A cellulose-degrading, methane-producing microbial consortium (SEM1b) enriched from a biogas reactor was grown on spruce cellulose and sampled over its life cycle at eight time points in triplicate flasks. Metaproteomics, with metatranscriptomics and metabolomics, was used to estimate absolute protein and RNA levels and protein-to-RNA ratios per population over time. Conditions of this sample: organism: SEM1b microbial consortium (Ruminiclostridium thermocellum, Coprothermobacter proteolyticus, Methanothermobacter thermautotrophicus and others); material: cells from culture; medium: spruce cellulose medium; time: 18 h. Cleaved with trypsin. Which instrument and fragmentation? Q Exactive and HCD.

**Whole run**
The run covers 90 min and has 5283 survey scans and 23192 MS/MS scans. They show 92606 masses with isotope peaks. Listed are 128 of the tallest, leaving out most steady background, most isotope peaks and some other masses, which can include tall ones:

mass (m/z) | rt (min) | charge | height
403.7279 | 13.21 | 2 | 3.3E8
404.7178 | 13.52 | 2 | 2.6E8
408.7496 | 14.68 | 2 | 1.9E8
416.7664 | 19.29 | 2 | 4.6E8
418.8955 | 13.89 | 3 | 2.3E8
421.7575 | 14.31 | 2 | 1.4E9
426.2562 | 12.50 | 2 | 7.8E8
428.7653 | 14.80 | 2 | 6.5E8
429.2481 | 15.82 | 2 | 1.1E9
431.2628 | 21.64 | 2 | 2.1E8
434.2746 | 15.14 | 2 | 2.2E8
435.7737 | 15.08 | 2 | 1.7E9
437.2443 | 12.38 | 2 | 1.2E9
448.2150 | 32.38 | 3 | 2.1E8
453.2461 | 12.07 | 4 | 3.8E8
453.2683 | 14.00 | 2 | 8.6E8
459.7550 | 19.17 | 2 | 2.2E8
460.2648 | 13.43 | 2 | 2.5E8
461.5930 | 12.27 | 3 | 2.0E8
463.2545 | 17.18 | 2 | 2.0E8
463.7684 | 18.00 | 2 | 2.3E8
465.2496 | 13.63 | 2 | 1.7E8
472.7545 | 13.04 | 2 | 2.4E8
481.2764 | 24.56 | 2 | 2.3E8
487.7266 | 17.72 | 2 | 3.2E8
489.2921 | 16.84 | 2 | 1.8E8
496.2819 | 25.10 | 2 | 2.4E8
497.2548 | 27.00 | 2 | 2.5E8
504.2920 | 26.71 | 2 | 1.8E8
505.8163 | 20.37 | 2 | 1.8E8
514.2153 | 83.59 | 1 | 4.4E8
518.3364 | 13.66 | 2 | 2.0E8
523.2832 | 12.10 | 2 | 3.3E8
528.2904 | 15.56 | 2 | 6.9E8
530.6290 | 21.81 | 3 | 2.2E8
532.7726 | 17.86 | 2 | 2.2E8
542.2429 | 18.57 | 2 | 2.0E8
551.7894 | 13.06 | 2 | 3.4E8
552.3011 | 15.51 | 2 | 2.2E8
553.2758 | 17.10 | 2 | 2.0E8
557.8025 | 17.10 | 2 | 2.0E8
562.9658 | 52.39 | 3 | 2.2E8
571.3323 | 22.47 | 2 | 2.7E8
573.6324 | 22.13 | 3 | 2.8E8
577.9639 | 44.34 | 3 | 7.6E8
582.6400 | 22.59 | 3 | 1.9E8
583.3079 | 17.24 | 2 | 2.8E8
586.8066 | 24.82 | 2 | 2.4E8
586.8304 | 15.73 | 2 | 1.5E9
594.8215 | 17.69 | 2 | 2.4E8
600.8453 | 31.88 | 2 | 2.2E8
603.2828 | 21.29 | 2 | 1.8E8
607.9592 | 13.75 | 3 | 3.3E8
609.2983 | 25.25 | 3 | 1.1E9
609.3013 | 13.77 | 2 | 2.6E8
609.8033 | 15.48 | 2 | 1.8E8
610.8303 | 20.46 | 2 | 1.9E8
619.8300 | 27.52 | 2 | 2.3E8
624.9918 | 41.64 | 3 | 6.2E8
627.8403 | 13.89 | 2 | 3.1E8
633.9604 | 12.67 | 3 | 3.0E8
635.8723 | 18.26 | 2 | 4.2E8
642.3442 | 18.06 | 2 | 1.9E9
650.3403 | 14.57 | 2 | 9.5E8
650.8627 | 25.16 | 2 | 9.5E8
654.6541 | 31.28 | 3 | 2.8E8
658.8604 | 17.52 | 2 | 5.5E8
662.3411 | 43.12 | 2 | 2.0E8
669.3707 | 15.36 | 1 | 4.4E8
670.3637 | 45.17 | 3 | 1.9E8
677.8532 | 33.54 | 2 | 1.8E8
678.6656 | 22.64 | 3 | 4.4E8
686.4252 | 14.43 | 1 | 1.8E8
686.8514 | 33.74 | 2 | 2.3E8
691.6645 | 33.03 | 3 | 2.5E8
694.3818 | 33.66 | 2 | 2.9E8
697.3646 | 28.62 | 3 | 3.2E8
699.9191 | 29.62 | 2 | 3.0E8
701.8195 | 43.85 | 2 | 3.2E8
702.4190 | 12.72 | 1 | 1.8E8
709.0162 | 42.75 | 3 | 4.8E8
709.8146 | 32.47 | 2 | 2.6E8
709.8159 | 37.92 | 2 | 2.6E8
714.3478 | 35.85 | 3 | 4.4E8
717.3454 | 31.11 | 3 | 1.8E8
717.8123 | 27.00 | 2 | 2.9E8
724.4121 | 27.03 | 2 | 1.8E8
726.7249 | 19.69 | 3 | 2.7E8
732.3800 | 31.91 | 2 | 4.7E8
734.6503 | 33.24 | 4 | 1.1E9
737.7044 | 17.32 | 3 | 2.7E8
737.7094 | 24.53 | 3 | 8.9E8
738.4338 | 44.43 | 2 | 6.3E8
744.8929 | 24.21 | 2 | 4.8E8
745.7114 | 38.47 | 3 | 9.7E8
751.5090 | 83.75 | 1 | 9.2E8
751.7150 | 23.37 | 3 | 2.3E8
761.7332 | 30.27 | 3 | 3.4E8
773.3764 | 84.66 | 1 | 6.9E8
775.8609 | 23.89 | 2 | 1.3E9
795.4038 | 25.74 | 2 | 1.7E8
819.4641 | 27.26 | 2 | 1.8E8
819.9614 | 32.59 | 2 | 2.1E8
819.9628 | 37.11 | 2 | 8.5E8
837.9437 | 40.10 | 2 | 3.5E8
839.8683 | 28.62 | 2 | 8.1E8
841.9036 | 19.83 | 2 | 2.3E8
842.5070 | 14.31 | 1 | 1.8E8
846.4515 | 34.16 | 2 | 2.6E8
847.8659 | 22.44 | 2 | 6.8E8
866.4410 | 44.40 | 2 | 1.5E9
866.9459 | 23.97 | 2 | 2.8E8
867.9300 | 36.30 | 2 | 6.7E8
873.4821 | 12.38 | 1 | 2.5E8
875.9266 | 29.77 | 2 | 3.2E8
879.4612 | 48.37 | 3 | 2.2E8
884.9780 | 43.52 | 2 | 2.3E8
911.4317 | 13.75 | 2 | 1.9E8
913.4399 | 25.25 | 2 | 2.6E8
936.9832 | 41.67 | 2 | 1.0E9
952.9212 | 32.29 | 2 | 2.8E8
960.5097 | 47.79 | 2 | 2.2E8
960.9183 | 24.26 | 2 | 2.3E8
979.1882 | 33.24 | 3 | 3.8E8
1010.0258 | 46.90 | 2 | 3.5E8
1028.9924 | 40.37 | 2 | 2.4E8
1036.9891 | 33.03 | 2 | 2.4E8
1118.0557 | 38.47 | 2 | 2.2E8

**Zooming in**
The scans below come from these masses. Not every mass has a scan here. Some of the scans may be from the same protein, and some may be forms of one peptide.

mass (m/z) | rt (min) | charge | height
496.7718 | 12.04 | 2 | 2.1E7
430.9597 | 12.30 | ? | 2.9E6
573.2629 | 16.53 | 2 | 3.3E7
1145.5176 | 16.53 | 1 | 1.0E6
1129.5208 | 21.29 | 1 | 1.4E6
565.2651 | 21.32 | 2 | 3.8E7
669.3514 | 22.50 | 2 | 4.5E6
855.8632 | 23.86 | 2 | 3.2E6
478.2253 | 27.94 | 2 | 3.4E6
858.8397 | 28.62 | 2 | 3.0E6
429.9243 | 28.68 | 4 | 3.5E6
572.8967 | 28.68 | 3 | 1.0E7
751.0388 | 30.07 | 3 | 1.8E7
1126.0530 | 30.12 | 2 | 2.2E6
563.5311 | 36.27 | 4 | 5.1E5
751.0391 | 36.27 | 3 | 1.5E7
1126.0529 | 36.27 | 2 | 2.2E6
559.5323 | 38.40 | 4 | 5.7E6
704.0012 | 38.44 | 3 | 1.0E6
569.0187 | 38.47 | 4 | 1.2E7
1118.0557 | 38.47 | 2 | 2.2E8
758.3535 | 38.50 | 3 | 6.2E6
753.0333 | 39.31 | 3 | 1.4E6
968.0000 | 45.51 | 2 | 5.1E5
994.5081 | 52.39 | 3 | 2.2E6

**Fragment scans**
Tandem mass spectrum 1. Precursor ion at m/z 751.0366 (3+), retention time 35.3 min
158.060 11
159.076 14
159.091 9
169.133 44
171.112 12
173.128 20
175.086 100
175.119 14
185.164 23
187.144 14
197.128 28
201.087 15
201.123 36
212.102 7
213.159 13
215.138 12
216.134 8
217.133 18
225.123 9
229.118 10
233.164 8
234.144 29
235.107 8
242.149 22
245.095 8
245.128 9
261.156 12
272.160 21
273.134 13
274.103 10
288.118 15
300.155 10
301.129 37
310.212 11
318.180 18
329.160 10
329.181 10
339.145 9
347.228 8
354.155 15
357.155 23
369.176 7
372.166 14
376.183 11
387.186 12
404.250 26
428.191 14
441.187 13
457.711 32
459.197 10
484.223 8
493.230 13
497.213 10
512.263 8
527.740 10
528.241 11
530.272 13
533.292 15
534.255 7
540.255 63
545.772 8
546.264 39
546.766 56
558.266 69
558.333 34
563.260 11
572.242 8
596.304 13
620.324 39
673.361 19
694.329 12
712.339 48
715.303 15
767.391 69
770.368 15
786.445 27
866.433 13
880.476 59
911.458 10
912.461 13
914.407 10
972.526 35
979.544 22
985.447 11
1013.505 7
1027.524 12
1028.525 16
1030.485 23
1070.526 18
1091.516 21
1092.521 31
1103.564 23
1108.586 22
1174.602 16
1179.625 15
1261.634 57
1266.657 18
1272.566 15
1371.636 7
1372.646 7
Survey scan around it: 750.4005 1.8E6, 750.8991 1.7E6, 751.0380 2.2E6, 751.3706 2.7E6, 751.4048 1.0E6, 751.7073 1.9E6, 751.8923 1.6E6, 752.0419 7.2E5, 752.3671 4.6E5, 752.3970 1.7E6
Peptide call: HYASVPGW[+15.9949]ASAEVIFSEGLSK
Confidence: 90%
Assignments: 159.091: imm. W, 216.134: y2-H2O, 234.144: y2, 273.134: a2, 274.103: internal SEG, 288.118: internal SAE, 300.155: internal AEV, 301.129: b2, 347.228: y3, 354.155: b3-H2O, 357.155: internal PGW[+15.9949], 372.166: b3, 387.186: internal SAEV, 404.250: y4, 428.191: internal PGW[+15.9949]A, 441.187: b4-H2O, 457.711: b8^2, 459.197: b4, 484.223: b9-H2O^2, 493.230: b9^2, 527.740: b10-H2O^2, 528.241: b10-H2O^2 iso1, 530.272: a5, 533.292: y5, 540.255: b5-H2O, 558.266: b5, 563.260: b11-H2O^2, 620.324: y6, 694.329: b7-H2O, 712.339: b7, 767.391: y7, 880.476: y8, 914.407: b8, 979.544: y9, 985.447: b9, 1108.586: y10, 1179.625: y11, 1266.657: y12, 1272.566: b12, 1371.636: b13, 1372.646: b13 iso1

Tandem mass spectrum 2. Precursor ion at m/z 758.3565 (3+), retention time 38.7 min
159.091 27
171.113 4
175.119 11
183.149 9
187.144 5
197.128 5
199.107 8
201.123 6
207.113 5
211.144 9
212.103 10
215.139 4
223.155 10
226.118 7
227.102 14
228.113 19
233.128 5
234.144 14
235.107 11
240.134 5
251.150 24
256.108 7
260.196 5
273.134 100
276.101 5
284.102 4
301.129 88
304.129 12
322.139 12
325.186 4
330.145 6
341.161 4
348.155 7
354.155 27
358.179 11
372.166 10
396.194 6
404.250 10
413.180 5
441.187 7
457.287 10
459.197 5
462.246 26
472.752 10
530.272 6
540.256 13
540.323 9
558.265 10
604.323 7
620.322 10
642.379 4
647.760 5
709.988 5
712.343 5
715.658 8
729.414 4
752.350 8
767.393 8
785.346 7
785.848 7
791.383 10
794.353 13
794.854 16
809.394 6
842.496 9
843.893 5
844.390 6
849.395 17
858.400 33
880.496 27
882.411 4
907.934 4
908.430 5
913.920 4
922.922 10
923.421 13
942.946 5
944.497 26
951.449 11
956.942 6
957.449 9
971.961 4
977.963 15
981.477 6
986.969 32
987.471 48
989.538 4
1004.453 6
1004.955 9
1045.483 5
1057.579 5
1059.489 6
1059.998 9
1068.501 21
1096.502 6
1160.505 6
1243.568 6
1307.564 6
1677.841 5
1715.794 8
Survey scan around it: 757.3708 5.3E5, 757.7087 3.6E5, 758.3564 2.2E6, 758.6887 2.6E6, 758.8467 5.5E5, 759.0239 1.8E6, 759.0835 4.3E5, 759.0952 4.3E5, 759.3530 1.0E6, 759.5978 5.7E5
Relative to scan 1, this peptide measures about 21.96 Da heavier. Recurring here: that scan's b3, b4, b5, b7, y2, y4, y6 and y7.
Peptide call: HYASVPGWASAEVIFSEGLSK + a calcium ion in place of two protons (+37.947 Da) (site open)
Confidence: 90%
Assignments: 159.091: imm. W, 171.113: internal GL, 197.128: internal VP, 201.123: internal LS, 207.113: internal YA-CO, 234.144: y2, 235.107: internal YA, 273.134: a2, 301.129: b2, 304.129: internal YAS-H2O, 322.139: internal YAS, 341.161: internal PGW, 354.155: b3-H2O, 372.166: b3, 404.250: y4, 441.187: b4-H2O, 459.197: b4, 530.272: a5, 540.256: b5-H2O, 558.265: b5, 620.322: y6, 647.760: b12^2, 712.343: b7, 752.350: p-H2O^3, 767.393: y7, 849.395: y16-H2O^2, 858.400: y16^2, 907.934: y17^2, 908.430: y17^2 iso1, 942.946: y18-NH3^2, 951.449: y18^2, 977.963: y19-H2O^2, 986.969: y19^2, 987.471: y19^2 iso1, 1059.489: y20-H2O^2, 1059.998: y20-H2O^2 iso1, 1068.501: y20^2, 1715.794: y16

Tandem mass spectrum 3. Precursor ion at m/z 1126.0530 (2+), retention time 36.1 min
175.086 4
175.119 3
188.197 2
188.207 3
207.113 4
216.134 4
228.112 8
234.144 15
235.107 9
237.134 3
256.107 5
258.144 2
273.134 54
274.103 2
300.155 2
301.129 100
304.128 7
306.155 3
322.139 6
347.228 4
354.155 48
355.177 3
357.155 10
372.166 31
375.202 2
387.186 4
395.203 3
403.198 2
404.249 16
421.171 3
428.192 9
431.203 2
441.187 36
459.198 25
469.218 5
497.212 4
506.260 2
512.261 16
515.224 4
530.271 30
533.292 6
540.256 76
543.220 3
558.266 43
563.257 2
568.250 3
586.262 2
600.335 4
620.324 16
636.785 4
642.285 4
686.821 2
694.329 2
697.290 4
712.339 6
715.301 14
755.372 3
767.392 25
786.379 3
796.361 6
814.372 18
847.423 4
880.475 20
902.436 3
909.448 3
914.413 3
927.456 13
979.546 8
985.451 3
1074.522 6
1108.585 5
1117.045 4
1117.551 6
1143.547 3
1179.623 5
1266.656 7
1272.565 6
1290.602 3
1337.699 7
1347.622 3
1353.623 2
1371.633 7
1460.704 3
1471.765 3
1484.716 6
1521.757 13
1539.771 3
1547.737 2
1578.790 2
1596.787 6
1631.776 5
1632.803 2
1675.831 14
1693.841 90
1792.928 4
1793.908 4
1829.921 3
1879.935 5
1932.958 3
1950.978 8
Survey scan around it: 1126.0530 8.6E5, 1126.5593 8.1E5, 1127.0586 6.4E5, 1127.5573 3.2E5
Same neutral mass as scan 1, at another charge. Shared peaks include scan 1's y5, y6, y7, y8, y9, y10, y11 and y12.
Peptide call: HYASVPGW[+15.9949]ASAEVIFSEGLSK
Confidence: 90%
Assignments: 207.113: internal YA-CO, 216.134: y2-H2O, 234.144: y2, 235.107: internal YA, 258.144: internal ASV, 273.134: a2, 274.103: internal SEG, 300.155: internal AEV, 301.129: b2, 304.128: internal YAS-H2O, 322.139: internal YAS, 347.228: y3, 354.155: b3-H2O, 357.155: internal PGW[+15.9949], 372.166: b3, 387.186: internal SAEV, 404.249: y4, 421.171: internal FSEG, 428.192: internal PGW[+15.9949]A, 431.203: a4, 441.187: b4-H2O, 459.198: b4, 515.224: internal PGW[+15.9949]AS, 530.271: a5, 533.292: y5, 540.256: b5-H2O, 558.266: b5, 563.257: b11-H2O^2, 586.262: internal PGW[+15.9949]ASA, 620.324: y6, 636.785: b12^2, 694.329: b7-H2O, 712.339: b7, 767.392: y7, 847.423: y16^2, 880.475: y8, 914.413: b8, 979.546: y9, 985.451: b9, 1108.585: y10, 1117.045: p-H2O^2, 1117.551: p-H2O^2 iso1, 1179.623: y11, 1266.656: y12, 1272.565: b12, 1337.699: y13, 1353.623: b13-H2O, 1371.633: b13, 1484.716: b14, 1521.757: y14-H2O, 1539.771: y14, 1578.790: y15-H2O, 1596.787: y15, 1631.776: b15, 1675.831: y16-H2O, 1693.841: y16, 1879.935: y18, 1932.958: y19-H2O, 1950.978: y19

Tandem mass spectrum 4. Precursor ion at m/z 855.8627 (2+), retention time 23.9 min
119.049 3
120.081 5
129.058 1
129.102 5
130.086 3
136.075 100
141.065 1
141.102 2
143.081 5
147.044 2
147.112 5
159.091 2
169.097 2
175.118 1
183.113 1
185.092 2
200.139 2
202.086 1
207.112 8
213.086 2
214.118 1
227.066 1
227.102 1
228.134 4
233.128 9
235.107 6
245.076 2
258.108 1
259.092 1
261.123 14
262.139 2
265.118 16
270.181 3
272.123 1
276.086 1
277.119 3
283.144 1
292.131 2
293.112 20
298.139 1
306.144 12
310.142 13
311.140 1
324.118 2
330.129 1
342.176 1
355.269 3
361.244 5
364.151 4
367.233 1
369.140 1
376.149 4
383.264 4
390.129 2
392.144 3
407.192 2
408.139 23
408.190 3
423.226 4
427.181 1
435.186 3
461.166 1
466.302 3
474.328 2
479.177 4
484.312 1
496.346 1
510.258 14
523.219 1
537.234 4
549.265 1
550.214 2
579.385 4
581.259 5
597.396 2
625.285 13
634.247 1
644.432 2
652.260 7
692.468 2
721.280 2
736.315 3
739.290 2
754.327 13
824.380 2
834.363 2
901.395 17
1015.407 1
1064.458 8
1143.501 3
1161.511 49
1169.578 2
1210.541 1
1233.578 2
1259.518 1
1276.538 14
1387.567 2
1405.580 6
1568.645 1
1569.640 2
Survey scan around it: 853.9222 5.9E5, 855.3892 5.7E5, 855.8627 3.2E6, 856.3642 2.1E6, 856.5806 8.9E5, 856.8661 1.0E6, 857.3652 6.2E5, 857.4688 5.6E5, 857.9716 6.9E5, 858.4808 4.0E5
Peptide call: AAYEDPYFEDSLM[+31.9898]K
Confidence: 90%
Assignments: 120.081: imm. F, 129.102: y1-H2O, 130.086: y1-NH3, 136.075: imm. Y, 143.081: b2, 147.112: y1, 185.092: internal DP-CO, 207.112: internal AY-CO, 213.086: internal DP, 227.066: internal ED-H2O, 233.128: internal PY-CO, 235.107: internal AY, 245.076: internal ED, 261.123: internal PY, 277.119: internal FE, 283.144: internal YF-CO, 292.131: y2-H2O, 293.112: y2-NH3, 306.144: b3, 310.142: y2, 311.140: internal YF, 364.151: internal AYE, 376.149: internal DPY, 390.129: internal YED-H2O, 392.144: internal FED, 407.192: a4, 408.139: internal YED, 408.190: internal PYF, 423.226: y3, 435.186: b4, 479.177: internal AYED, 510.258: y4, 523.219: internal DPYF, 537.234: internal PYFE, 550.214: b5, 581.259: y9^2, 625.285: y5, 652.260: internal PYFED, 736.315: y6-H2O, 739.290: internal PYFEDS, 754.327: y6, 901.395: y7, 1064.458: y8, 1143.501: y9-H2O, 1161.511: y9, 1259.518: y10-NH3, 1276.538: y10, 1387.567: y11-H2O, 1405.580: y11, 1568.645: y12, 1569.640: y12 iso1

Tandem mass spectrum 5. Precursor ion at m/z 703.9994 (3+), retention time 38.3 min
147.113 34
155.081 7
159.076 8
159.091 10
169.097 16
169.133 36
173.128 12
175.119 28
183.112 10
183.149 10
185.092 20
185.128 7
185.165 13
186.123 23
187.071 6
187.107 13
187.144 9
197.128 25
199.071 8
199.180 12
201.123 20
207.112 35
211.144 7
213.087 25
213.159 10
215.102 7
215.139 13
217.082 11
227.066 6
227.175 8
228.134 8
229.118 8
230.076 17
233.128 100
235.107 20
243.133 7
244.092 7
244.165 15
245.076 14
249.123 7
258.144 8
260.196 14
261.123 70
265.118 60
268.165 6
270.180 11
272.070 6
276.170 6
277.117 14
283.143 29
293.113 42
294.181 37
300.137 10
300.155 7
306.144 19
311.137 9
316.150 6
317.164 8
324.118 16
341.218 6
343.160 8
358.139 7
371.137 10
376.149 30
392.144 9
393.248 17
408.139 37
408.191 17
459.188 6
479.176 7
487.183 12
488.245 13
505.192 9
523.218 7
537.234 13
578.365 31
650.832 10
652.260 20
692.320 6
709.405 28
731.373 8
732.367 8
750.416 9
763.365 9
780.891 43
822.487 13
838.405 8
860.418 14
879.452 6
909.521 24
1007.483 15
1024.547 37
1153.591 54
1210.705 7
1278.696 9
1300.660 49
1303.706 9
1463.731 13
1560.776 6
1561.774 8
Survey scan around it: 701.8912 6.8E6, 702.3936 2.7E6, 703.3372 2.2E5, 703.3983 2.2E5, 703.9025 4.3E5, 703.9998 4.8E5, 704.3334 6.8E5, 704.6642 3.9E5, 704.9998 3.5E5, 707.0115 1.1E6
Against scan 4, the neutral mass is about 399.27 Da heavier. The peaks in common include that scan's b3 and y1. Shifted by that mass: scan 4's y2 to 709.405 (y5 here), y3 to 822.487 (y6 here), y4 to 909.521 (y7 here), y5 to 1024.547 (y8 here), y6 to 1153.591 (y9 here).
Peptide call: AAYEDPYFEDSLMK[+57.0215]VFK
Confidence: 90%
Assignments: 147.113: y1, 197.128: y3^2, 276.170: y2-H2O, 294.181: y2, 306.144: b3, 316.150: internal DSL, 376.149: internal DPY, 392.144: internal FED, 393.248: y3, 408.139: internal YED, 408.191: internal PYF, 479.176: internal AYED, 505.192: internal YEDP, 523.218: internal DPYF, 537.234: internal PYFE, 578.365: y4, 650.832: y10^2, 652.260: internal PYFED, 709.405: y5, 732.367: y11^2, 780.891: y12^2, 822.487: y6, 838.405: y13^2, 909.521: y7, 1024.547: y8, 1153.591: y9, 1300.660: y10, 1463.731: y11, 1560.776: y12, 1561.774: y12 iso1

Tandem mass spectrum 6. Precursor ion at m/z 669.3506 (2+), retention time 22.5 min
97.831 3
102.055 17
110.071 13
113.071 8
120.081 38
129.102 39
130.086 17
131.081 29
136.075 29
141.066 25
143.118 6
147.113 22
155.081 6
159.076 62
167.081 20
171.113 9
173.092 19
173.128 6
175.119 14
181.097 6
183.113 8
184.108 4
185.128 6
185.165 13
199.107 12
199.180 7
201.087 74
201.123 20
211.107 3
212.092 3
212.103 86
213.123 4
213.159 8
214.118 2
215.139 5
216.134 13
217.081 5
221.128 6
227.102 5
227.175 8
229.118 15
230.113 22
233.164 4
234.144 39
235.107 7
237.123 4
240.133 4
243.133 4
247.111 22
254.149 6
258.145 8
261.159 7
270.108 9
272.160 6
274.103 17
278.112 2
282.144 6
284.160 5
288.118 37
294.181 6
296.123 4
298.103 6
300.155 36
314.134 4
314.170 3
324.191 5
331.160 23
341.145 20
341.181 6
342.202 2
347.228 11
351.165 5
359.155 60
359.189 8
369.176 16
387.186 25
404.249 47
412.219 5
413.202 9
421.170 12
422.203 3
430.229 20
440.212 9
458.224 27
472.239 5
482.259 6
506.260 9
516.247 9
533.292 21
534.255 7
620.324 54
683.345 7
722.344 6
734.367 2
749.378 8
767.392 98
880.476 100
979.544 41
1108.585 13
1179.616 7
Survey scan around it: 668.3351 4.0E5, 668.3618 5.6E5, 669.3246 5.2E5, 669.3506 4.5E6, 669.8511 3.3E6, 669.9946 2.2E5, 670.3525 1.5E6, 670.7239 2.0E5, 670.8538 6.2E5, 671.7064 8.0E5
Against scan 1, the neutral mass is about 913.40 Da lighter. Shared peaks include scan 1's y4, y5, y6, y7, y8, y9, y10 and y11. Shifted by that mass: that scan's b12 to 359.155 (b4 here), b13 to 458.224 (b5 here).
Peptide call: ASAEVIFSEGLSK
Confidence: 99%
Assignments: 102.055: imm. E, 120.081: imm. F, 129.102: y1-H2O, 130.086: y1-NH3, 131.081: a2, 141.066: b2-H2O, 143.118: internal GL-CO, 147.113: y1, 159.076: b2, 171.113: internal GL, 173.092: internal AE-CO, 173.128: internal LS-CO, 183.113: internal LS-H2O, 185.165: internal VI-CO, 201.087: internal AE, 201.123: internal LS, 211.107: internal EV-H2O, 212.103: b3-H2O, 213.159: internal VI, 216.134: y2-H2O, 217.081: internal SE, 229.118: internal EV, 230.113: b3, 233.164: internal IF-CO, 234.144: y2, 235.107: internal FS, 240.133: internal GLS-H2O, 258.145: internal GLS, 261.159: internal IF, 270.108: internal SAE-H2O, 274.103: internal SEG, 282.144: internal AEV-H2O, 288.118: internal SAE, 300.155: internal AEV, 324.191: internal EVI-H2O, 331.160: a4, 341.145: b4-H2O, 342.202: internal EVI, 347.228: y3, 359.155: b4, 387.186: internal SAEV, 404.249: y4, 421.170: internal FSEG, 430.229: a5, 440.212: b5-H2O, 458.224: b5, 533.292: y5, 620.324: y6, 749.378: y7-H2O, 767.392: y7, 880.476: y8, 979.544: y9, 1108.585: y10, 1179.616: y11

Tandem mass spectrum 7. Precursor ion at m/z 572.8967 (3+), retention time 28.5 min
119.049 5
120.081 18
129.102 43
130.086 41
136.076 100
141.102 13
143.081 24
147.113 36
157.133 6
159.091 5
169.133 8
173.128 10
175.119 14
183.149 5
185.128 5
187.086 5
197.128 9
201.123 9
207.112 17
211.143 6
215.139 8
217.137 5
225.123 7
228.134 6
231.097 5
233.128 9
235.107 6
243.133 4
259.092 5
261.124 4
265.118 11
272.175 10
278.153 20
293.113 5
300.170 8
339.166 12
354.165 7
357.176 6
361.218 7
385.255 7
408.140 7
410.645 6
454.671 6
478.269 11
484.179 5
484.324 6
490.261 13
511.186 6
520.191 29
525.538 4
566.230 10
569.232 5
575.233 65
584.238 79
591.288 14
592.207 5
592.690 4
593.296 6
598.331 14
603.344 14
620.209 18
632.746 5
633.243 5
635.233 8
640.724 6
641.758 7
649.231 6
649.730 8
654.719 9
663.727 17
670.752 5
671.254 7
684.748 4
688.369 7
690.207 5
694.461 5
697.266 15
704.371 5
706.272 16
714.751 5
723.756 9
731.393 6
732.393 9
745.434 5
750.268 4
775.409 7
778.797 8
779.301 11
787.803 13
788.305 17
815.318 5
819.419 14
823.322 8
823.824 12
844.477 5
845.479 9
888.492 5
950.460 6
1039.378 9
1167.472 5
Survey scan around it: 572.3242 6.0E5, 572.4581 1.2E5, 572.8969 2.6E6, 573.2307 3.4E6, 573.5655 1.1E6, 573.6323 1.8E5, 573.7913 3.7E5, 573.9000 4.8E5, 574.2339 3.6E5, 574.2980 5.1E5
Against scan 4, this peptide measures about 5.96 Da heavier. Shared peaks include that scan's b2 and y1. Moved by the same mass, divided by the ion's charge: that scan's y9 to 1167.472, y9^2 to 584.238.
Peptide call: AAYEDPYFEDSLMK and a calcium ion in place of two protons (+37.947 Da), position not fixed by the fragments
Confidence: 90%
Assignments: 120.081: imm. F, 129.102: y1-H2O, 130.086: y1-NH3, 136.076: imm. Y, 143.081: b2, 147.113: y1, 173.128: internal SL-CO, 201.123: internal SL, 207.112: internal AY-CO, 235.107: internal AY, 261.124: y2-NH3, 265.118: internal YE-CO, 278.153: y2, 293.113: internal YE, 408.140: internal YED, 478.269: y4, 525.538: y12^3, 575.233: y9-H2O^2, 584.238: y9^2, 593.296: y5, 632.746: y10-H2O^2, 633.243: y10-NH3^2, 641.758: y10^2, 690.207: internal PYFE[+37.9469]D, 697.266: y11-H2O^2, 706.272: y11^2, 778.797: y12-H2O^2, 779.301: y12-H2O^2 iso1, 787.803: y12^2, 788.305: y12^2 iso1, 823.322: y13^2, 823.824: y13^2 iso1, 1167.472: y9

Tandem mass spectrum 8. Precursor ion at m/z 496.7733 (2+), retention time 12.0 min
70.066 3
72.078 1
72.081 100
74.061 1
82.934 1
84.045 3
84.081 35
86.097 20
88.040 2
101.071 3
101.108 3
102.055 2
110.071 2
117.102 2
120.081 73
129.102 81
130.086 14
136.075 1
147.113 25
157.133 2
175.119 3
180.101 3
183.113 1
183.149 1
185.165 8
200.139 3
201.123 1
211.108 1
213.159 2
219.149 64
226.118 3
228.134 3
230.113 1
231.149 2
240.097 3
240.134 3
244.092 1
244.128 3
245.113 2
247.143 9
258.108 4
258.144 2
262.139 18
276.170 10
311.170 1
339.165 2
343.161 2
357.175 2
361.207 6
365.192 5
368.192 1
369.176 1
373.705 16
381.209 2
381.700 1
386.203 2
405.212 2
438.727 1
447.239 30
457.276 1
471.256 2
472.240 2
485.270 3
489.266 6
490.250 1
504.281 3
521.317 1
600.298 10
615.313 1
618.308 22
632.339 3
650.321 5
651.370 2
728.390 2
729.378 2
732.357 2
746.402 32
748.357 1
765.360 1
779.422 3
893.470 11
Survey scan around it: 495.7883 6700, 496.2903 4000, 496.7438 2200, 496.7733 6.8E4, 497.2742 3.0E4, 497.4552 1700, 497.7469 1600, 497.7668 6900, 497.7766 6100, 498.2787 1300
Peptide call: VFKEQVDK
Confidence: 99%
Assignments: 72.081: imm. V, 84.045: imm. E-H2O, 84.081: imm. K-NH3, 88.040: imm. D, 101.071: imm. Q, 101.108: imm. K, 102.055: imm. E, 120.081: imm. F, 129.102: y1-H2O, 130.086: y1-NH3, 147.113: y1, 200.139: internal QV-CO, 219.149: a2, 228.134: internal QV, 230.113: internal EQ-CO, 240.097: internal EQ-H2O, 240.134: internal KE-H2O, 244.128: y2-H2O, 245.113: y2-NH3, 247.143: b2, 258.108: internal EQ, 258.144: internal KE, 262.139: y2, 276.170: internal FK, 339.165: internal EQV-H2O, 343.161: internal QVD, 357.175: internal EQV, 361.207: y3, 365.192: y6-NH3^2, 368.192: internal KEQ-H2O, 373.705: y6^2, 386.203: internal KEQ, 405.212: internal FKE, 438.727: y7-NH3^2, 447.239: y7^2, 471.256: y4-H2O, 472.240: y4-NH3, 485.270: internal KEQV, 489.266: y4, 504.281: b4, 600.298: y5-H2O, 615.313: b5-NH3, 618.308: y5, 632.339: b5, 728.390: y6-H2O, 729.378: y6-NH3, 746.402: y6, 893.470: y7

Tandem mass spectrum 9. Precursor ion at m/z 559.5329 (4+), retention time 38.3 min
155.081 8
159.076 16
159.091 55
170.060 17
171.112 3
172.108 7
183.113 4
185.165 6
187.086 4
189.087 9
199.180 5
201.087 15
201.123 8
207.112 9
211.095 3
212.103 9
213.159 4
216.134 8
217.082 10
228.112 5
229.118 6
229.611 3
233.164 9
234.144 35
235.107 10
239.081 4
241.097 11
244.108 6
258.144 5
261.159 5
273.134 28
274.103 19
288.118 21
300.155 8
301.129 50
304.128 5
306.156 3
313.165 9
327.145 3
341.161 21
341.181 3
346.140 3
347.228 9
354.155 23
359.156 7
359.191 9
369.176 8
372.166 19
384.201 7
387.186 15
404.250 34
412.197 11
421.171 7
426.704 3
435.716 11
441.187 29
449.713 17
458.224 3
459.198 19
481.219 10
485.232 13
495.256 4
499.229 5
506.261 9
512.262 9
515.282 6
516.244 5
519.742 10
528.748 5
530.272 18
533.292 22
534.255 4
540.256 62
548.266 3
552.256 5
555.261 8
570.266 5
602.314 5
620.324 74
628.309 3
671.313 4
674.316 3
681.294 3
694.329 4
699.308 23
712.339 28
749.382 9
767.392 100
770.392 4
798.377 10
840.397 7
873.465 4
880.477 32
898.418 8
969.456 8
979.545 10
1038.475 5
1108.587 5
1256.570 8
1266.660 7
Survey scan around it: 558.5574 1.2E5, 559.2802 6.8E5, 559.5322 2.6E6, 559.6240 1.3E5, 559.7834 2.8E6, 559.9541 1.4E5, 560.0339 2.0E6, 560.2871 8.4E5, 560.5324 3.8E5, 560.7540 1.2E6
Against scan 1, the neutral mass is about 15.99 Da lighter. Shared peaks include scan 1's y4, y5, y6, y7, y8, y9, y10 and y12. Shifted by that mass, divided by the ion's charge: that scan's b8 to 898.418, b8^2 to 449.713, b9 to 969.456, b9^2 to 485.232, b12 to 1256.570.
Peptide call: HYASVPGWASAEVIFSEGLSK
Confidence: 99%
Assignments: 155.081: internal PG, 159.076: internal AS, 159.091: imm. W, 171.112: internal GL, 183.113: internal LS-H2O, 185.165: internal VI-CO, 189.087: internal SE-CO, 201.087: internal AE, 201.123: internal LS, 207.112: internal YA-CO, 213.159: internal VI, 216.134: y2-H2O, 217.082: internal SE, 229.118: internal EV, 233.164: internal IF-CO, 234.144: y2, 235.107: internal YA, 244.108: internal GW, 258.144: y5-H2O^2, 261.159: internal IF, 273.134: a2, 274.103: internal SEG, 288.118: internal SAE, 300.155: internal AEV, 301.129: b2, 341.161: internal PGW, 341.181: internal SVPG, 347.228: y3, 354.155: b3-H2O, 359.156: internal ASAE, 372.166: b3, 384.201: y7^2, 387.186: internal SAEV, 404.250: y4, 412.197: internal PGWA, 421.171: internal FSEG, 441.187: b4-H2O, 449.713: b8^2, 459.198: b4, 485.232: b9^2, 499.229: internal PGWAS, 515.282: y5-H2O, 519.742: b10-H2O^2, 528.748: b10^2, 533.292: y5, 540.256: b5-H2O, 555.261: b11-H2O^2, 570.266: internal PGWASA, 602.314: y6-H2O, 620.324: y6, 694.329: b7-H2O, 712.339: b7, 749.382: y7-H2O, 767.392: y7, 880.477: y8, 898.418: b8, 969.456: b9, 979.545: y9, 1038.475: b10-H2O, 1108.587: y10, 1256.570: b12, 1266.660: y12

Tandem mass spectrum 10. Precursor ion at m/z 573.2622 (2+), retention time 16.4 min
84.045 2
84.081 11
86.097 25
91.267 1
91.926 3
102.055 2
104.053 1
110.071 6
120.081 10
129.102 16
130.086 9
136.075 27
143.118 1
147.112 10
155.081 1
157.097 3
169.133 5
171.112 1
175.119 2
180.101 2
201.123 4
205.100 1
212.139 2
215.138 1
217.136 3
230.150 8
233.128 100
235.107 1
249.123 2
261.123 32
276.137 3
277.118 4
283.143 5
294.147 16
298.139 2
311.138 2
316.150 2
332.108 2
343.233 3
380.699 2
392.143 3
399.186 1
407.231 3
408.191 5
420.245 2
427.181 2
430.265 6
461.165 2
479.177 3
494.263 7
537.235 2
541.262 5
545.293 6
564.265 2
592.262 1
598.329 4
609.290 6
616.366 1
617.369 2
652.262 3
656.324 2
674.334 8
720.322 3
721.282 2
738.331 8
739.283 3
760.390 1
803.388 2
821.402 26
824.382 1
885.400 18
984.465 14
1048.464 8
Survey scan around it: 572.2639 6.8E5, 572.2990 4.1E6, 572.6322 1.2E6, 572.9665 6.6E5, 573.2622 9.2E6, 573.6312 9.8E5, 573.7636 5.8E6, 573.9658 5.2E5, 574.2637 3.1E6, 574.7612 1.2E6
Peptide call: PYFEDSLM[+15.9949]K
Confidence: 99%
Assignments: 84.045: imm. E-H2O, 84.081: imm. K-NH3, 86.097: imm. L/I, 102.055: imm. E, 104.053: imm. M, 120.081: imm. F, 129.102: y1-H2O, 130.086: y1-NH3, 136.075: imm. Y, 147.112: y1, 201.123: internal SL, 230.150: y2-CH4SO, 233.128: a2, 261.123: b2, 276.137: y2-H2O, 277.118: y2-NH3, 283.143: internal YF-CO, 294.147: y2, 298.139: internal DSL-H2O, 311.138: internal YF, 316.150: internal DSL, 332.108: internal EDS, 343.233: y3-CH4SO, 392.143: internal FED, 407.231: y3, 408.191: b3, 430.265: y4-CH4SO, 479.177: internal FEDS, 494.263: y4, 537.235: b4, 541.262: p-CH4SO^2, 545.293: y5-CH4SO, 592.262: y5-NH3, 609.290: y5, 652.262: b5, 674.334: y6-CH4SO, 720.322: y6-H2O, 721.282: b6-H2O, 738.331: y6, 821.402: y7-CH4SO, 885.400: y7, 984.465: y8-CH4SO, 1048.464: y8

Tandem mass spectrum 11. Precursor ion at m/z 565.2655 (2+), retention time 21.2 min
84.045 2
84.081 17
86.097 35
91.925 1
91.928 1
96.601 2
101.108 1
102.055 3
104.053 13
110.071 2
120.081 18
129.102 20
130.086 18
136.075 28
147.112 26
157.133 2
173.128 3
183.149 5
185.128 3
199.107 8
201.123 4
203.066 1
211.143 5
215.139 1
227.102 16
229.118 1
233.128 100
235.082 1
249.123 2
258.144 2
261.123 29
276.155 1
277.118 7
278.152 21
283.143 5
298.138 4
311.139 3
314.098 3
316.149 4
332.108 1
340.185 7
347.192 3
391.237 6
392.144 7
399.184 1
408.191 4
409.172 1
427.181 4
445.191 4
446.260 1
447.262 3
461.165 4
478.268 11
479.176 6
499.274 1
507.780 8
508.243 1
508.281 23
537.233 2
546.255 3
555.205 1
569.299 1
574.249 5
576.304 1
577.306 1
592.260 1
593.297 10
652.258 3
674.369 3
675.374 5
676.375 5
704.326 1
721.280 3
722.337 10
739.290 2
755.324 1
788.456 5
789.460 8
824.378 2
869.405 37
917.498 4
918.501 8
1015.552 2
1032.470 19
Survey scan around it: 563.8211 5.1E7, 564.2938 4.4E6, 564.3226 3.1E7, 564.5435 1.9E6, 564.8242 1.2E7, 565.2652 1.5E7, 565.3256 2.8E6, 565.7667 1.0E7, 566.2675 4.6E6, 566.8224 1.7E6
Against scan 10, the neutral mass is about 15.99 Da lighter. The peaks in common include that scan's b2, b3, b4, b5 and y1. Shifted by that mass: scan 10's y2 to 278.152, y3 to 391.237, y4 to 478.268, y5 to 593.297, y6 to 722.337.
Peptide call: PYFEDSLMK
Confidence: 99%
Assignments: 84.045: imm. E-H2O, 84.081: imm. K-NH3, 86.097: imm. L/I, 101.108: imm. K, 102.055: imm. E, 104.053: imm. M, 120.081: imm. F, 129.102: y1-H2O, 130.086: y1-NH3, 136.075: imm. Y, 147.112: y1, 173.128: internal SL-CO, 201.123: internal SL, 203.066: internal DS, 233.128: a2, 249.123: internal FE-CO, 261.123: b2, 277.118: internal FE, 278.152: y2, 283.143: internal YF-CO, 298.138: internal DSL-H2O, 311.139: internal YF, 314.098: internal EDS-H2O, 316.149: internal DSL, 332.108: internal EDS, 391.237: y3, 392.144: internal FED, 408.191: b3, 445.191: internal EDSL, 478.268: y4, 479.176: internal FEDS, 537.233: b4, 555.205: internal YFED, 593.297: y5, 652.258: b5, 704.326: y6-H2O, 721.280: b6-H2O, 722.337: y6, 739.290: b6, 869.405: y7, 1032.470: y8

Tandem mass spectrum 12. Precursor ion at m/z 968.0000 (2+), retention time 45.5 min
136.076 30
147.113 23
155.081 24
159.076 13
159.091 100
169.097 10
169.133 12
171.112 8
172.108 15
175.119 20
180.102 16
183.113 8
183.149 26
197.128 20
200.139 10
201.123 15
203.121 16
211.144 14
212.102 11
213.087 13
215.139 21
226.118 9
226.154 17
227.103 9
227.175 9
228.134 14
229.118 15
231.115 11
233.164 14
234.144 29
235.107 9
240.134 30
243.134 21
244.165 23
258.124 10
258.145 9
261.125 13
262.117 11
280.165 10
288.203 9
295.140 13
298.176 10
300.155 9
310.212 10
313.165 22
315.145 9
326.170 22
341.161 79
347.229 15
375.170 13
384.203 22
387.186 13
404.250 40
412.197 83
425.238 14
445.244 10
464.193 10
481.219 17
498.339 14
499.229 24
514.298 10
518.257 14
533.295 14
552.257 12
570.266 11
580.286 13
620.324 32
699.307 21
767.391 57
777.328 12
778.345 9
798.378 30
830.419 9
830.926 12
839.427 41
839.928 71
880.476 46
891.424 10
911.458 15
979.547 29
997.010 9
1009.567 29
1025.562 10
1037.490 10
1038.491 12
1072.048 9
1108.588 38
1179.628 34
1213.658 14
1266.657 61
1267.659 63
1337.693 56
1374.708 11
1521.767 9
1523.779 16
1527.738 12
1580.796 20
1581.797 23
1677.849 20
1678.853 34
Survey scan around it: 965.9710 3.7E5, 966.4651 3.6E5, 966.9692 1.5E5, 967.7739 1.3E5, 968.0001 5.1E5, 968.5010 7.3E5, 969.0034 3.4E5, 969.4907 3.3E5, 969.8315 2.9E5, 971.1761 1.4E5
Compared with scan 9, the neutral mass is about 300.12 Da lighter. The peaks in common include scan 9's y4, y5, y6, y7, y8, y9, y10 and y12. Shifted by that mass: that scan's b4 to 159.076 (b2 here).
Peptide call: ASVPGWASAEVIFSEGLSK
Confidence: 99%
Assignments: 147.113: y1, 159.076: b2, 159.091: imm. W, 234.144: y2, 240.134: b3-H2O, 258.145: b3, 300.155: internal AEV, 315.145: internal GWA, 341.161: internal PGW, 347.229: y3, 387.186: internal SAEV, 404.250: y4, 412.197: internal PGWA, 499.229: internal PGWAS, 533.295: y5, 570.266: internal PGWASA, 580.286: b6-H2O, 620.324: y6, 767.391: y7, 830.419: y16-H2O^2, 830.926: y16-H2O^2 iso1, 839.427: y16^2, 839.928: y16^2 iso1, 880.476: y8, 979.547: y9, 1108.588: y10, 1179.628: y11, 1266.657: y12, 1267.659: y12 iso1, 1337.693: y13, 1523.779: y14, 1580.796: y15, 1581.797: y15 iso1, 1677.849: y16, 1678.853: y16 iso1

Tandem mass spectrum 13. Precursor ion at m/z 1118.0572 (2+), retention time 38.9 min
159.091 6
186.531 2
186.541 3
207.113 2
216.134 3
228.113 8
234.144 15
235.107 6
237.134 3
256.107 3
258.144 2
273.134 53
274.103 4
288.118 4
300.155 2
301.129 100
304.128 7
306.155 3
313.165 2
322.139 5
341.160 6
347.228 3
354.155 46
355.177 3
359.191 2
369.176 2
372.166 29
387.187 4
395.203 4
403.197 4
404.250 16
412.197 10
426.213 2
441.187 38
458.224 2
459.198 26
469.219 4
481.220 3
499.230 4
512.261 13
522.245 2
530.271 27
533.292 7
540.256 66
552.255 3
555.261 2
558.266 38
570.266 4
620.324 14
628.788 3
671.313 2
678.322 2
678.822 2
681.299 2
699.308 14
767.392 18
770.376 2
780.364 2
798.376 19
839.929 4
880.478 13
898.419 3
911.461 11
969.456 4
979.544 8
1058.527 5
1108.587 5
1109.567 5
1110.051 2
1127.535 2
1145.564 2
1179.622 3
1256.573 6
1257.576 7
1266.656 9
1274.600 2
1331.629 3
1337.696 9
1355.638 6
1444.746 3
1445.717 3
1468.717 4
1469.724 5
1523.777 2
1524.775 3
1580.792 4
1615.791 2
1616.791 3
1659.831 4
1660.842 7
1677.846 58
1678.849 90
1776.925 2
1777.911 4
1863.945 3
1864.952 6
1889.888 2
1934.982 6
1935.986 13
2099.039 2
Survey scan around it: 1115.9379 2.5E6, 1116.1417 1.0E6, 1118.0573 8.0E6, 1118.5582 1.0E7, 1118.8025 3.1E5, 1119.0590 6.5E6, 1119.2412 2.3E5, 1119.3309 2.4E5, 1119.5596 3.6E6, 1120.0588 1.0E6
The same neutral mass as scan 9, in a different charge state. The peaks in common include scan 9's y4, y5, y6, y7, y8, y9, y10 and y12.
Peptide call: HYASVPGWASAEVIFSEGLSK
Confidence: 99%
Assignments: 159.091: imm. W, 207.113: internal YA-CO, 216.134: y2-H2O, 234.144: y2, 235.107: internal YA, 258.144: internal ASV, 273.134: a2, 274.103: internal SEG, 288.118: internal SAE, 300.155: internal AEV, 301.129: b2, 304.128: internal YAS-H2O, 322.139: internal YAS, 341.160: internal PGW, 347.228: y3, 354.155: b3-H2O, 372.166: b3, 387.187: internal SAEV, 404.250: y4, 412.197: internal PGWA, 441.187: b4-H2O, 459.198: b4, 499.230: internal PGWAS, 530.271: a5, 533.292: y5, 540.256: b5-H2O, 555.261: b11-H2O^2, 558.266: b5, 570.266: internal PGWASA, 620.324: y6, 628.788: b12^2, 678.322: b13^2, 678.822: b13^2 iso1, 767.392: y7, 880.478: y8, 898.419: b8, 969.456: b9, 979.544: y9, 1108.587: y10, 1127.535: b11, 1179.622: y11, 1256.573: b12, 1257.576: b12 iso1, 1266.656: y12, 1337.696: y13, 1355.638: b13, 1468.717: b14, 1469.724: b14 iso1, 1523.777: y14, 1524.775: y14 iso1, 1580.792: y15, 1615.791: b15, 1616.791: b15 iso1, 1659.831: y16-H2O, 1660.842: y16-H2O iso1, 1677.846: y16, 1678.849: y16 iso1, 1776.925: y17, 1863.945: y18, 1864.952: y18 iso1, 1934.982: y19, 1935.986: y19 iso1

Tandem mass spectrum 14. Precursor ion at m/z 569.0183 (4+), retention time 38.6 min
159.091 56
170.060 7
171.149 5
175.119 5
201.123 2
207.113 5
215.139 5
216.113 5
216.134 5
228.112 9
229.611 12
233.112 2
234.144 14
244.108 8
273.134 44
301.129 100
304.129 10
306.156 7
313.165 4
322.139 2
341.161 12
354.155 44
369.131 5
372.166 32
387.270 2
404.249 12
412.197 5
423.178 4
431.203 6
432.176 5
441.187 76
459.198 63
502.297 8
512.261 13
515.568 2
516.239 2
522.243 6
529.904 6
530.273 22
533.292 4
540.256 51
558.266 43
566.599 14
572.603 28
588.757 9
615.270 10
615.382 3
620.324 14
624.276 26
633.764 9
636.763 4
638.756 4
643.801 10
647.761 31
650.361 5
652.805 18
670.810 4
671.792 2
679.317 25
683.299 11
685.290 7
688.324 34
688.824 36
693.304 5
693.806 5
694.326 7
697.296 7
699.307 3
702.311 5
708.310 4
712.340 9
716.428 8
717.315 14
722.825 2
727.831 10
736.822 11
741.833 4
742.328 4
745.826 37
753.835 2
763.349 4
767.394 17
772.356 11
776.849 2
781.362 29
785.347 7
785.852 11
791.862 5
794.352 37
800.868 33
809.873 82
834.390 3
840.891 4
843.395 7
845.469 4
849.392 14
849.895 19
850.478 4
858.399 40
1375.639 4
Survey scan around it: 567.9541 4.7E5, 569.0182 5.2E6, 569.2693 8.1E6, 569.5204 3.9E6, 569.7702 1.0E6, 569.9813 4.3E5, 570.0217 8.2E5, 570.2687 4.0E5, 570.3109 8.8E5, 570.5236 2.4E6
The same neutral mass as scan 2, at another charge and at about the same time. Shared peaks include scan 2's b5, b7, b12^2, y2, y4, y6, y7 and y16^2.
Peptide call: HYASVPGWASAEVIFSEGLSK with a calcium ion in place of two protons (+37.947 Da); the site is not settled
Confidence: 90%
Assignments: 159.091: imm. W, 201.123: internal LS, 216.113: internal GW-CO, 216.134: y2-H2O, 234.144: y2, 244.108: internal GW, 273.134: a2, 301.129: b2, 304.129: internal YAS-H2O, 322.139: internal YAS, 341.161: internal PGW, 354.155: b3-H2O, 372.166: b3, 404.249: y4, 412.197: internal PGWA, 431.203: a4, 441.187: b4-H2O, 459.198: b4, 530.273: a5, 533.292: y5, 540.256: b5-H2O, 558.266: b5, 620.324: y6, 638.756: b12-H2O^2, 643.801: y12-H2O^2, 647.761: b12^2, 652.805: y12^2, 679.317: y13-H2O^2, 688.324: y13^2, 688.824: y13^2 iso1, 694.326: b7-H2O, 697.296: b13^2, 712.340: b7, 753.835: b14^2, 767.394: y7, 772.356: y14-H2O^2, 781.362: y14^2, 800.868: y15-H2O^2, 809.873: y15^2, 849.392: y16-H2O^2, 849.895: y16-H2O^2 iso1, 858.399: y16^2, 1375.639: y13

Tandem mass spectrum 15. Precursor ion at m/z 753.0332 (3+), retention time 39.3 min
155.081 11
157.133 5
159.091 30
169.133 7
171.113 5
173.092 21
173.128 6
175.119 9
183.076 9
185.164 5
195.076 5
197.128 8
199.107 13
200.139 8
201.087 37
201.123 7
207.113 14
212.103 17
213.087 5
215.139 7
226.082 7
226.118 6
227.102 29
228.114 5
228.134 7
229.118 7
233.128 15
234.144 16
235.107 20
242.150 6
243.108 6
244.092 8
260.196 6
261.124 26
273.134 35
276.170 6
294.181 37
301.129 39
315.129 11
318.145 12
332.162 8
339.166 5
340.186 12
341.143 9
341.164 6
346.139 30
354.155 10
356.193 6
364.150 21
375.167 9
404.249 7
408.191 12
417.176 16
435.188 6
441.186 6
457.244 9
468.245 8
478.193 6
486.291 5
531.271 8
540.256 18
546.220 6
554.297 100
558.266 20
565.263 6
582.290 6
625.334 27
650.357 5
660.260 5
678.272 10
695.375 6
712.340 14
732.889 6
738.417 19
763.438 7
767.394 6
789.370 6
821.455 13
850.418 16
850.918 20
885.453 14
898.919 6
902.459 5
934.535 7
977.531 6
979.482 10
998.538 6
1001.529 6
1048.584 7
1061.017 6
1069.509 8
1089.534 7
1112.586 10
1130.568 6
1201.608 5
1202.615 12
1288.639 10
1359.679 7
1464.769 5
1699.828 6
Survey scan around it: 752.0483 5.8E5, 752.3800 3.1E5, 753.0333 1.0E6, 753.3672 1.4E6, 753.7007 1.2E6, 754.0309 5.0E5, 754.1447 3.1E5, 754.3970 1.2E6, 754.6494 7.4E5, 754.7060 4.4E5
Relative to scan 9, the neutral mass is about 21.98 Da heavier. Recurring here: that scan's b2, b7, y2 and y4. Moved by the same mass: scan 9's y7 to 789.370, y8 to 902.459, y9 to 1001.529, y10 to 1130.568, y12 to 1288.639.
Peptide call: HYASVPGWASAEVIFSEGLSK with a sodium ion in place of a proton (+21.982 Da); the site is not settled
Confidence: 90%
Assignments: 159.091: imm. W, 234.144: y2, 273.134: a2, 301.129: b2, 354.155: b3-H2O, 404.249: y4, 441.186: b4-H2O, 540.256: b5-H2O, 558.266: b5, 712.340: b7, 789.370: y7, 850.418: y16^2, 850.918: y16^2 iso1, 902.459: y8, 1001.529: y9, 1130.568: y10, 1201.608: y11, 1288.639: y12, 1359.679: y13, 1699.828: y16

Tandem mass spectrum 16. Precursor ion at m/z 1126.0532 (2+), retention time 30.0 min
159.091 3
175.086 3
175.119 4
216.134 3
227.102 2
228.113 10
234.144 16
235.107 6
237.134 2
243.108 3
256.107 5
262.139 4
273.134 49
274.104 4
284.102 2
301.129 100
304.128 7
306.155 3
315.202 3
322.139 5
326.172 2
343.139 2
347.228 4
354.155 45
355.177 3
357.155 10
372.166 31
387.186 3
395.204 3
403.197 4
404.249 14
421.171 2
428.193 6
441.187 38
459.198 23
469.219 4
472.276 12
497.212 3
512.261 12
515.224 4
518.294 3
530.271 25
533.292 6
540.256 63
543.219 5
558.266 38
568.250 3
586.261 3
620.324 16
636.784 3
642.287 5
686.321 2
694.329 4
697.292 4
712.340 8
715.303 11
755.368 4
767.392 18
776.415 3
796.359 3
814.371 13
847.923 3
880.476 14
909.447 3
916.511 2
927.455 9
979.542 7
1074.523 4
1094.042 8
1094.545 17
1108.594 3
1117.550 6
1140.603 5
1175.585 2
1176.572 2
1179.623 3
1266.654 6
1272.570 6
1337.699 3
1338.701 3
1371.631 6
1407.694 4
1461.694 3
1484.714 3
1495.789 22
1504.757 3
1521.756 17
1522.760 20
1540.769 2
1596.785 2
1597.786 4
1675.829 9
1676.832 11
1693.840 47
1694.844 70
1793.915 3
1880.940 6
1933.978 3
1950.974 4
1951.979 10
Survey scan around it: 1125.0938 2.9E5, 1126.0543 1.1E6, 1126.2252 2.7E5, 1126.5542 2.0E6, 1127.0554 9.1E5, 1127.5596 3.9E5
Same precursor as scan 3, but 6 min earlier. Recurring here: that scan's y9, y10, y11, y12, y13, y15, y16 and y19.
Peptide call: HYASVPGW[+15.9949]ASAEVIFSEGLSK
Confidence: 90%
Assignments: 159.091: imm. W, 216.134: y2-H2O, 234.144: y2, 235.107: internal YA, 273.134: a2, 274.104: internal SEG, 301.129: b2, 304.128: internal YAS-H2O, 322.139: internal YAS, 347.228: y3, 354.155: b3-H2O, 357.155: internal PGW[+15.9949], 372.166: b3, 387.186: internal SAEV, 404.249: y4, 421.171: internal FSEG, 428.193: internal PGW[+15.9949]A, 441.187: b4-H2O, 459.198: b4, 515.224: internal PGW[+15.9949]AS, 530.271: a5, 533.292: y5, 540.256: b5-H2O, 558.266: b5, 586.261: internal PGW[+15.9949]ASA, 620.324: y6, 636.784: b12^2, 686.321: b13^2, 694.329: b7-H2O, 712.340: b7, 767.392: y7, 880.476: y8, 979.542: y9, 1108.594: y10, 1179.623: y11, 1266.654: y12, 1272.570: b12, 1337.699: y13, 1338.701: y13 iso1, 1371.631: b13, 1484.714: b14, 1521.756: y14-H2O, 1522.760: y14-H2O iso1, 1596.785: y15, 1597.786: y15 iso1, 1675.829: y16-H2O, 1676.832: y16-H2O iso1, 1693.840: y16, 1694.844: y16 iso1, 1950.974: y19

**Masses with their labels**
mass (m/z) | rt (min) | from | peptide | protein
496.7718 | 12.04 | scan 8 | VFKEQVDK | Extracellular solute-binding protein family 1 (A3DE73)
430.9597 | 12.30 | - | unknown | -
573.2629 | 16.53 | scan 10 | PYFEDSLM[+15.9949]K | Extracellular solute-binding protein family 1 (A3DE73)
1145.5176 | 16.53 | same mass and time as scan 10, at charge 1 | PYFEDSLM[+15.9949]K | Extracellular solute-binding protein family 1 (A3DE73)
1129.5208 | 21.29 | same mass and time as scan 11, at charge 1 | PYFEDSLMK | Extracellular solute-binding protein family 1 (A3DE73)
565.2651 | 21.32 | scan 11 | PYFEDSLMK | Extracellular solute-binding protein family 1 (A3DE73)
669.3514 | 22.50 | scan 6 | ASAEVIFSEGLSK | Extracellular solute-binding protein family 1 (A3DE73)
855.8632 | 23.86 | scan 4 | AAYEDPYFEDSLM[+31.9898]K | Extracellular solute-binding protein family 1 (A3DE73)
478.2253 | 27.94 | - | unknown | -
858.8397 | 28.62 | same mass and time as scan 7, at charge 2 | AAYEDPYFEDSLMK, carrying a calcium ion in place of two protons (+37.947 Da) at an undetermined site | Extracellular solute-binding protein family 1 (A3DE73)
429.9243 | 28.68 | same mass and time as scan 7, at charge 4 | AAYEDPYFEDSLMK, carrying a calcium ion in place of two protons (+37.947 Da) at an undetermined site | Extracellular solute-binding protein family 1 (A3DE73)
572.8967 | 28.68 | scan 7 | AAYEDPYFEDSLMK plus a calcium ion in place of two protons (+37.947 Da), site not determined | Extracellular solute-binding protein family 1 (A3DE73)
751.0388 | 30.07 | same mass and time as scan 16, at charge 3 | HYASVPGW[+15.9949]ASAEVIFSEGLSK | Extracellular solute-binding protein family 1 (A3DE73)
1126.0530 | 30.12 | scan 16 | HYASVPGW[+15.9949]ASAEVIFSEGLSK | Extracellular solute-binding protein family 1 (A3DE73)
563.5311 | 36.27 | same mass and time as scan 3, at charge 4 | HYASVPGW[+15.9949]ASAEVIFSEGLSK | Extracellular solute-binding protein family 1 (A3DE73)
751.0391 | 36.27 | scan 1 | HYASVPGW[+15.9949]ASAEVIFSEGLSK | Extracellular solute-binding protein family 1 (A3DE73)
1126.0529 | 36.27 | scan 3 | HYASVPGW[+15.9949]ASAEVIFSEGLSK | Extracellular solute-binding protein family 1 (A3DE73)
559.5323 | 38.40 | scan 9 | HYASVPGWASAEVIFSEGLSK | Extracellular solute-binding protein family 1 (A3DE73)
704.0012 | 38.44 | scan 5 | AAYEDPYFEDSLMK[+57.0215]VFK | Extracellular solute-binding protein family 1 (A3DE73)
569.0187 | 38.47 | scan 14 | HYASVPGWASAEVIFSEGLSK plus a calcium ion in place of two protons (+37.947 Da), site not determined | Extracellular solute-binding protein family 1 (A3DE73)
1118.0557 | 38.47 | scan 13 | HYASVPGWASAEVIFSEGLSK | Extracellular solute-binding protein family 1 (A3DE73)
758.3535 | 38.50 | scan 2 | HYASVPGWASAEVIFSEGLSK and a calcium ion in place of two protons (+37.947 Da), position not fixed by the fragments | Extracellular solute-binding protein family 1 (A3DE73)
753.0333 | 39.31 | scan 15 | HYASVPGWASAEVIFSEGLSK with a sodium ion in place of a proton (+21.982 Da) (unlocalised) | Extracellular solute-binding protein family 1 (A3DE73)
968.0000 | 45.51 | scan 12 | ASVPGWASAEVIFSEGLSK | Extracellular solute-binding protein family 1 (A3DE73)
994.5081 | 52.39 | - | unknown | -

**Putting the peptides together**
- Scans 1, 2, 3, 4, 5, 6, 7, 8, 9, 10, 11, 12, 13, 14, 15 and 16: 7 peptides of Extracellular solute-binding protein family 1 (Cthe_1020, A3DE73, Acetivibrio thermocellus). These scans cover residues 377-398 and 402-422 of its 459 residues.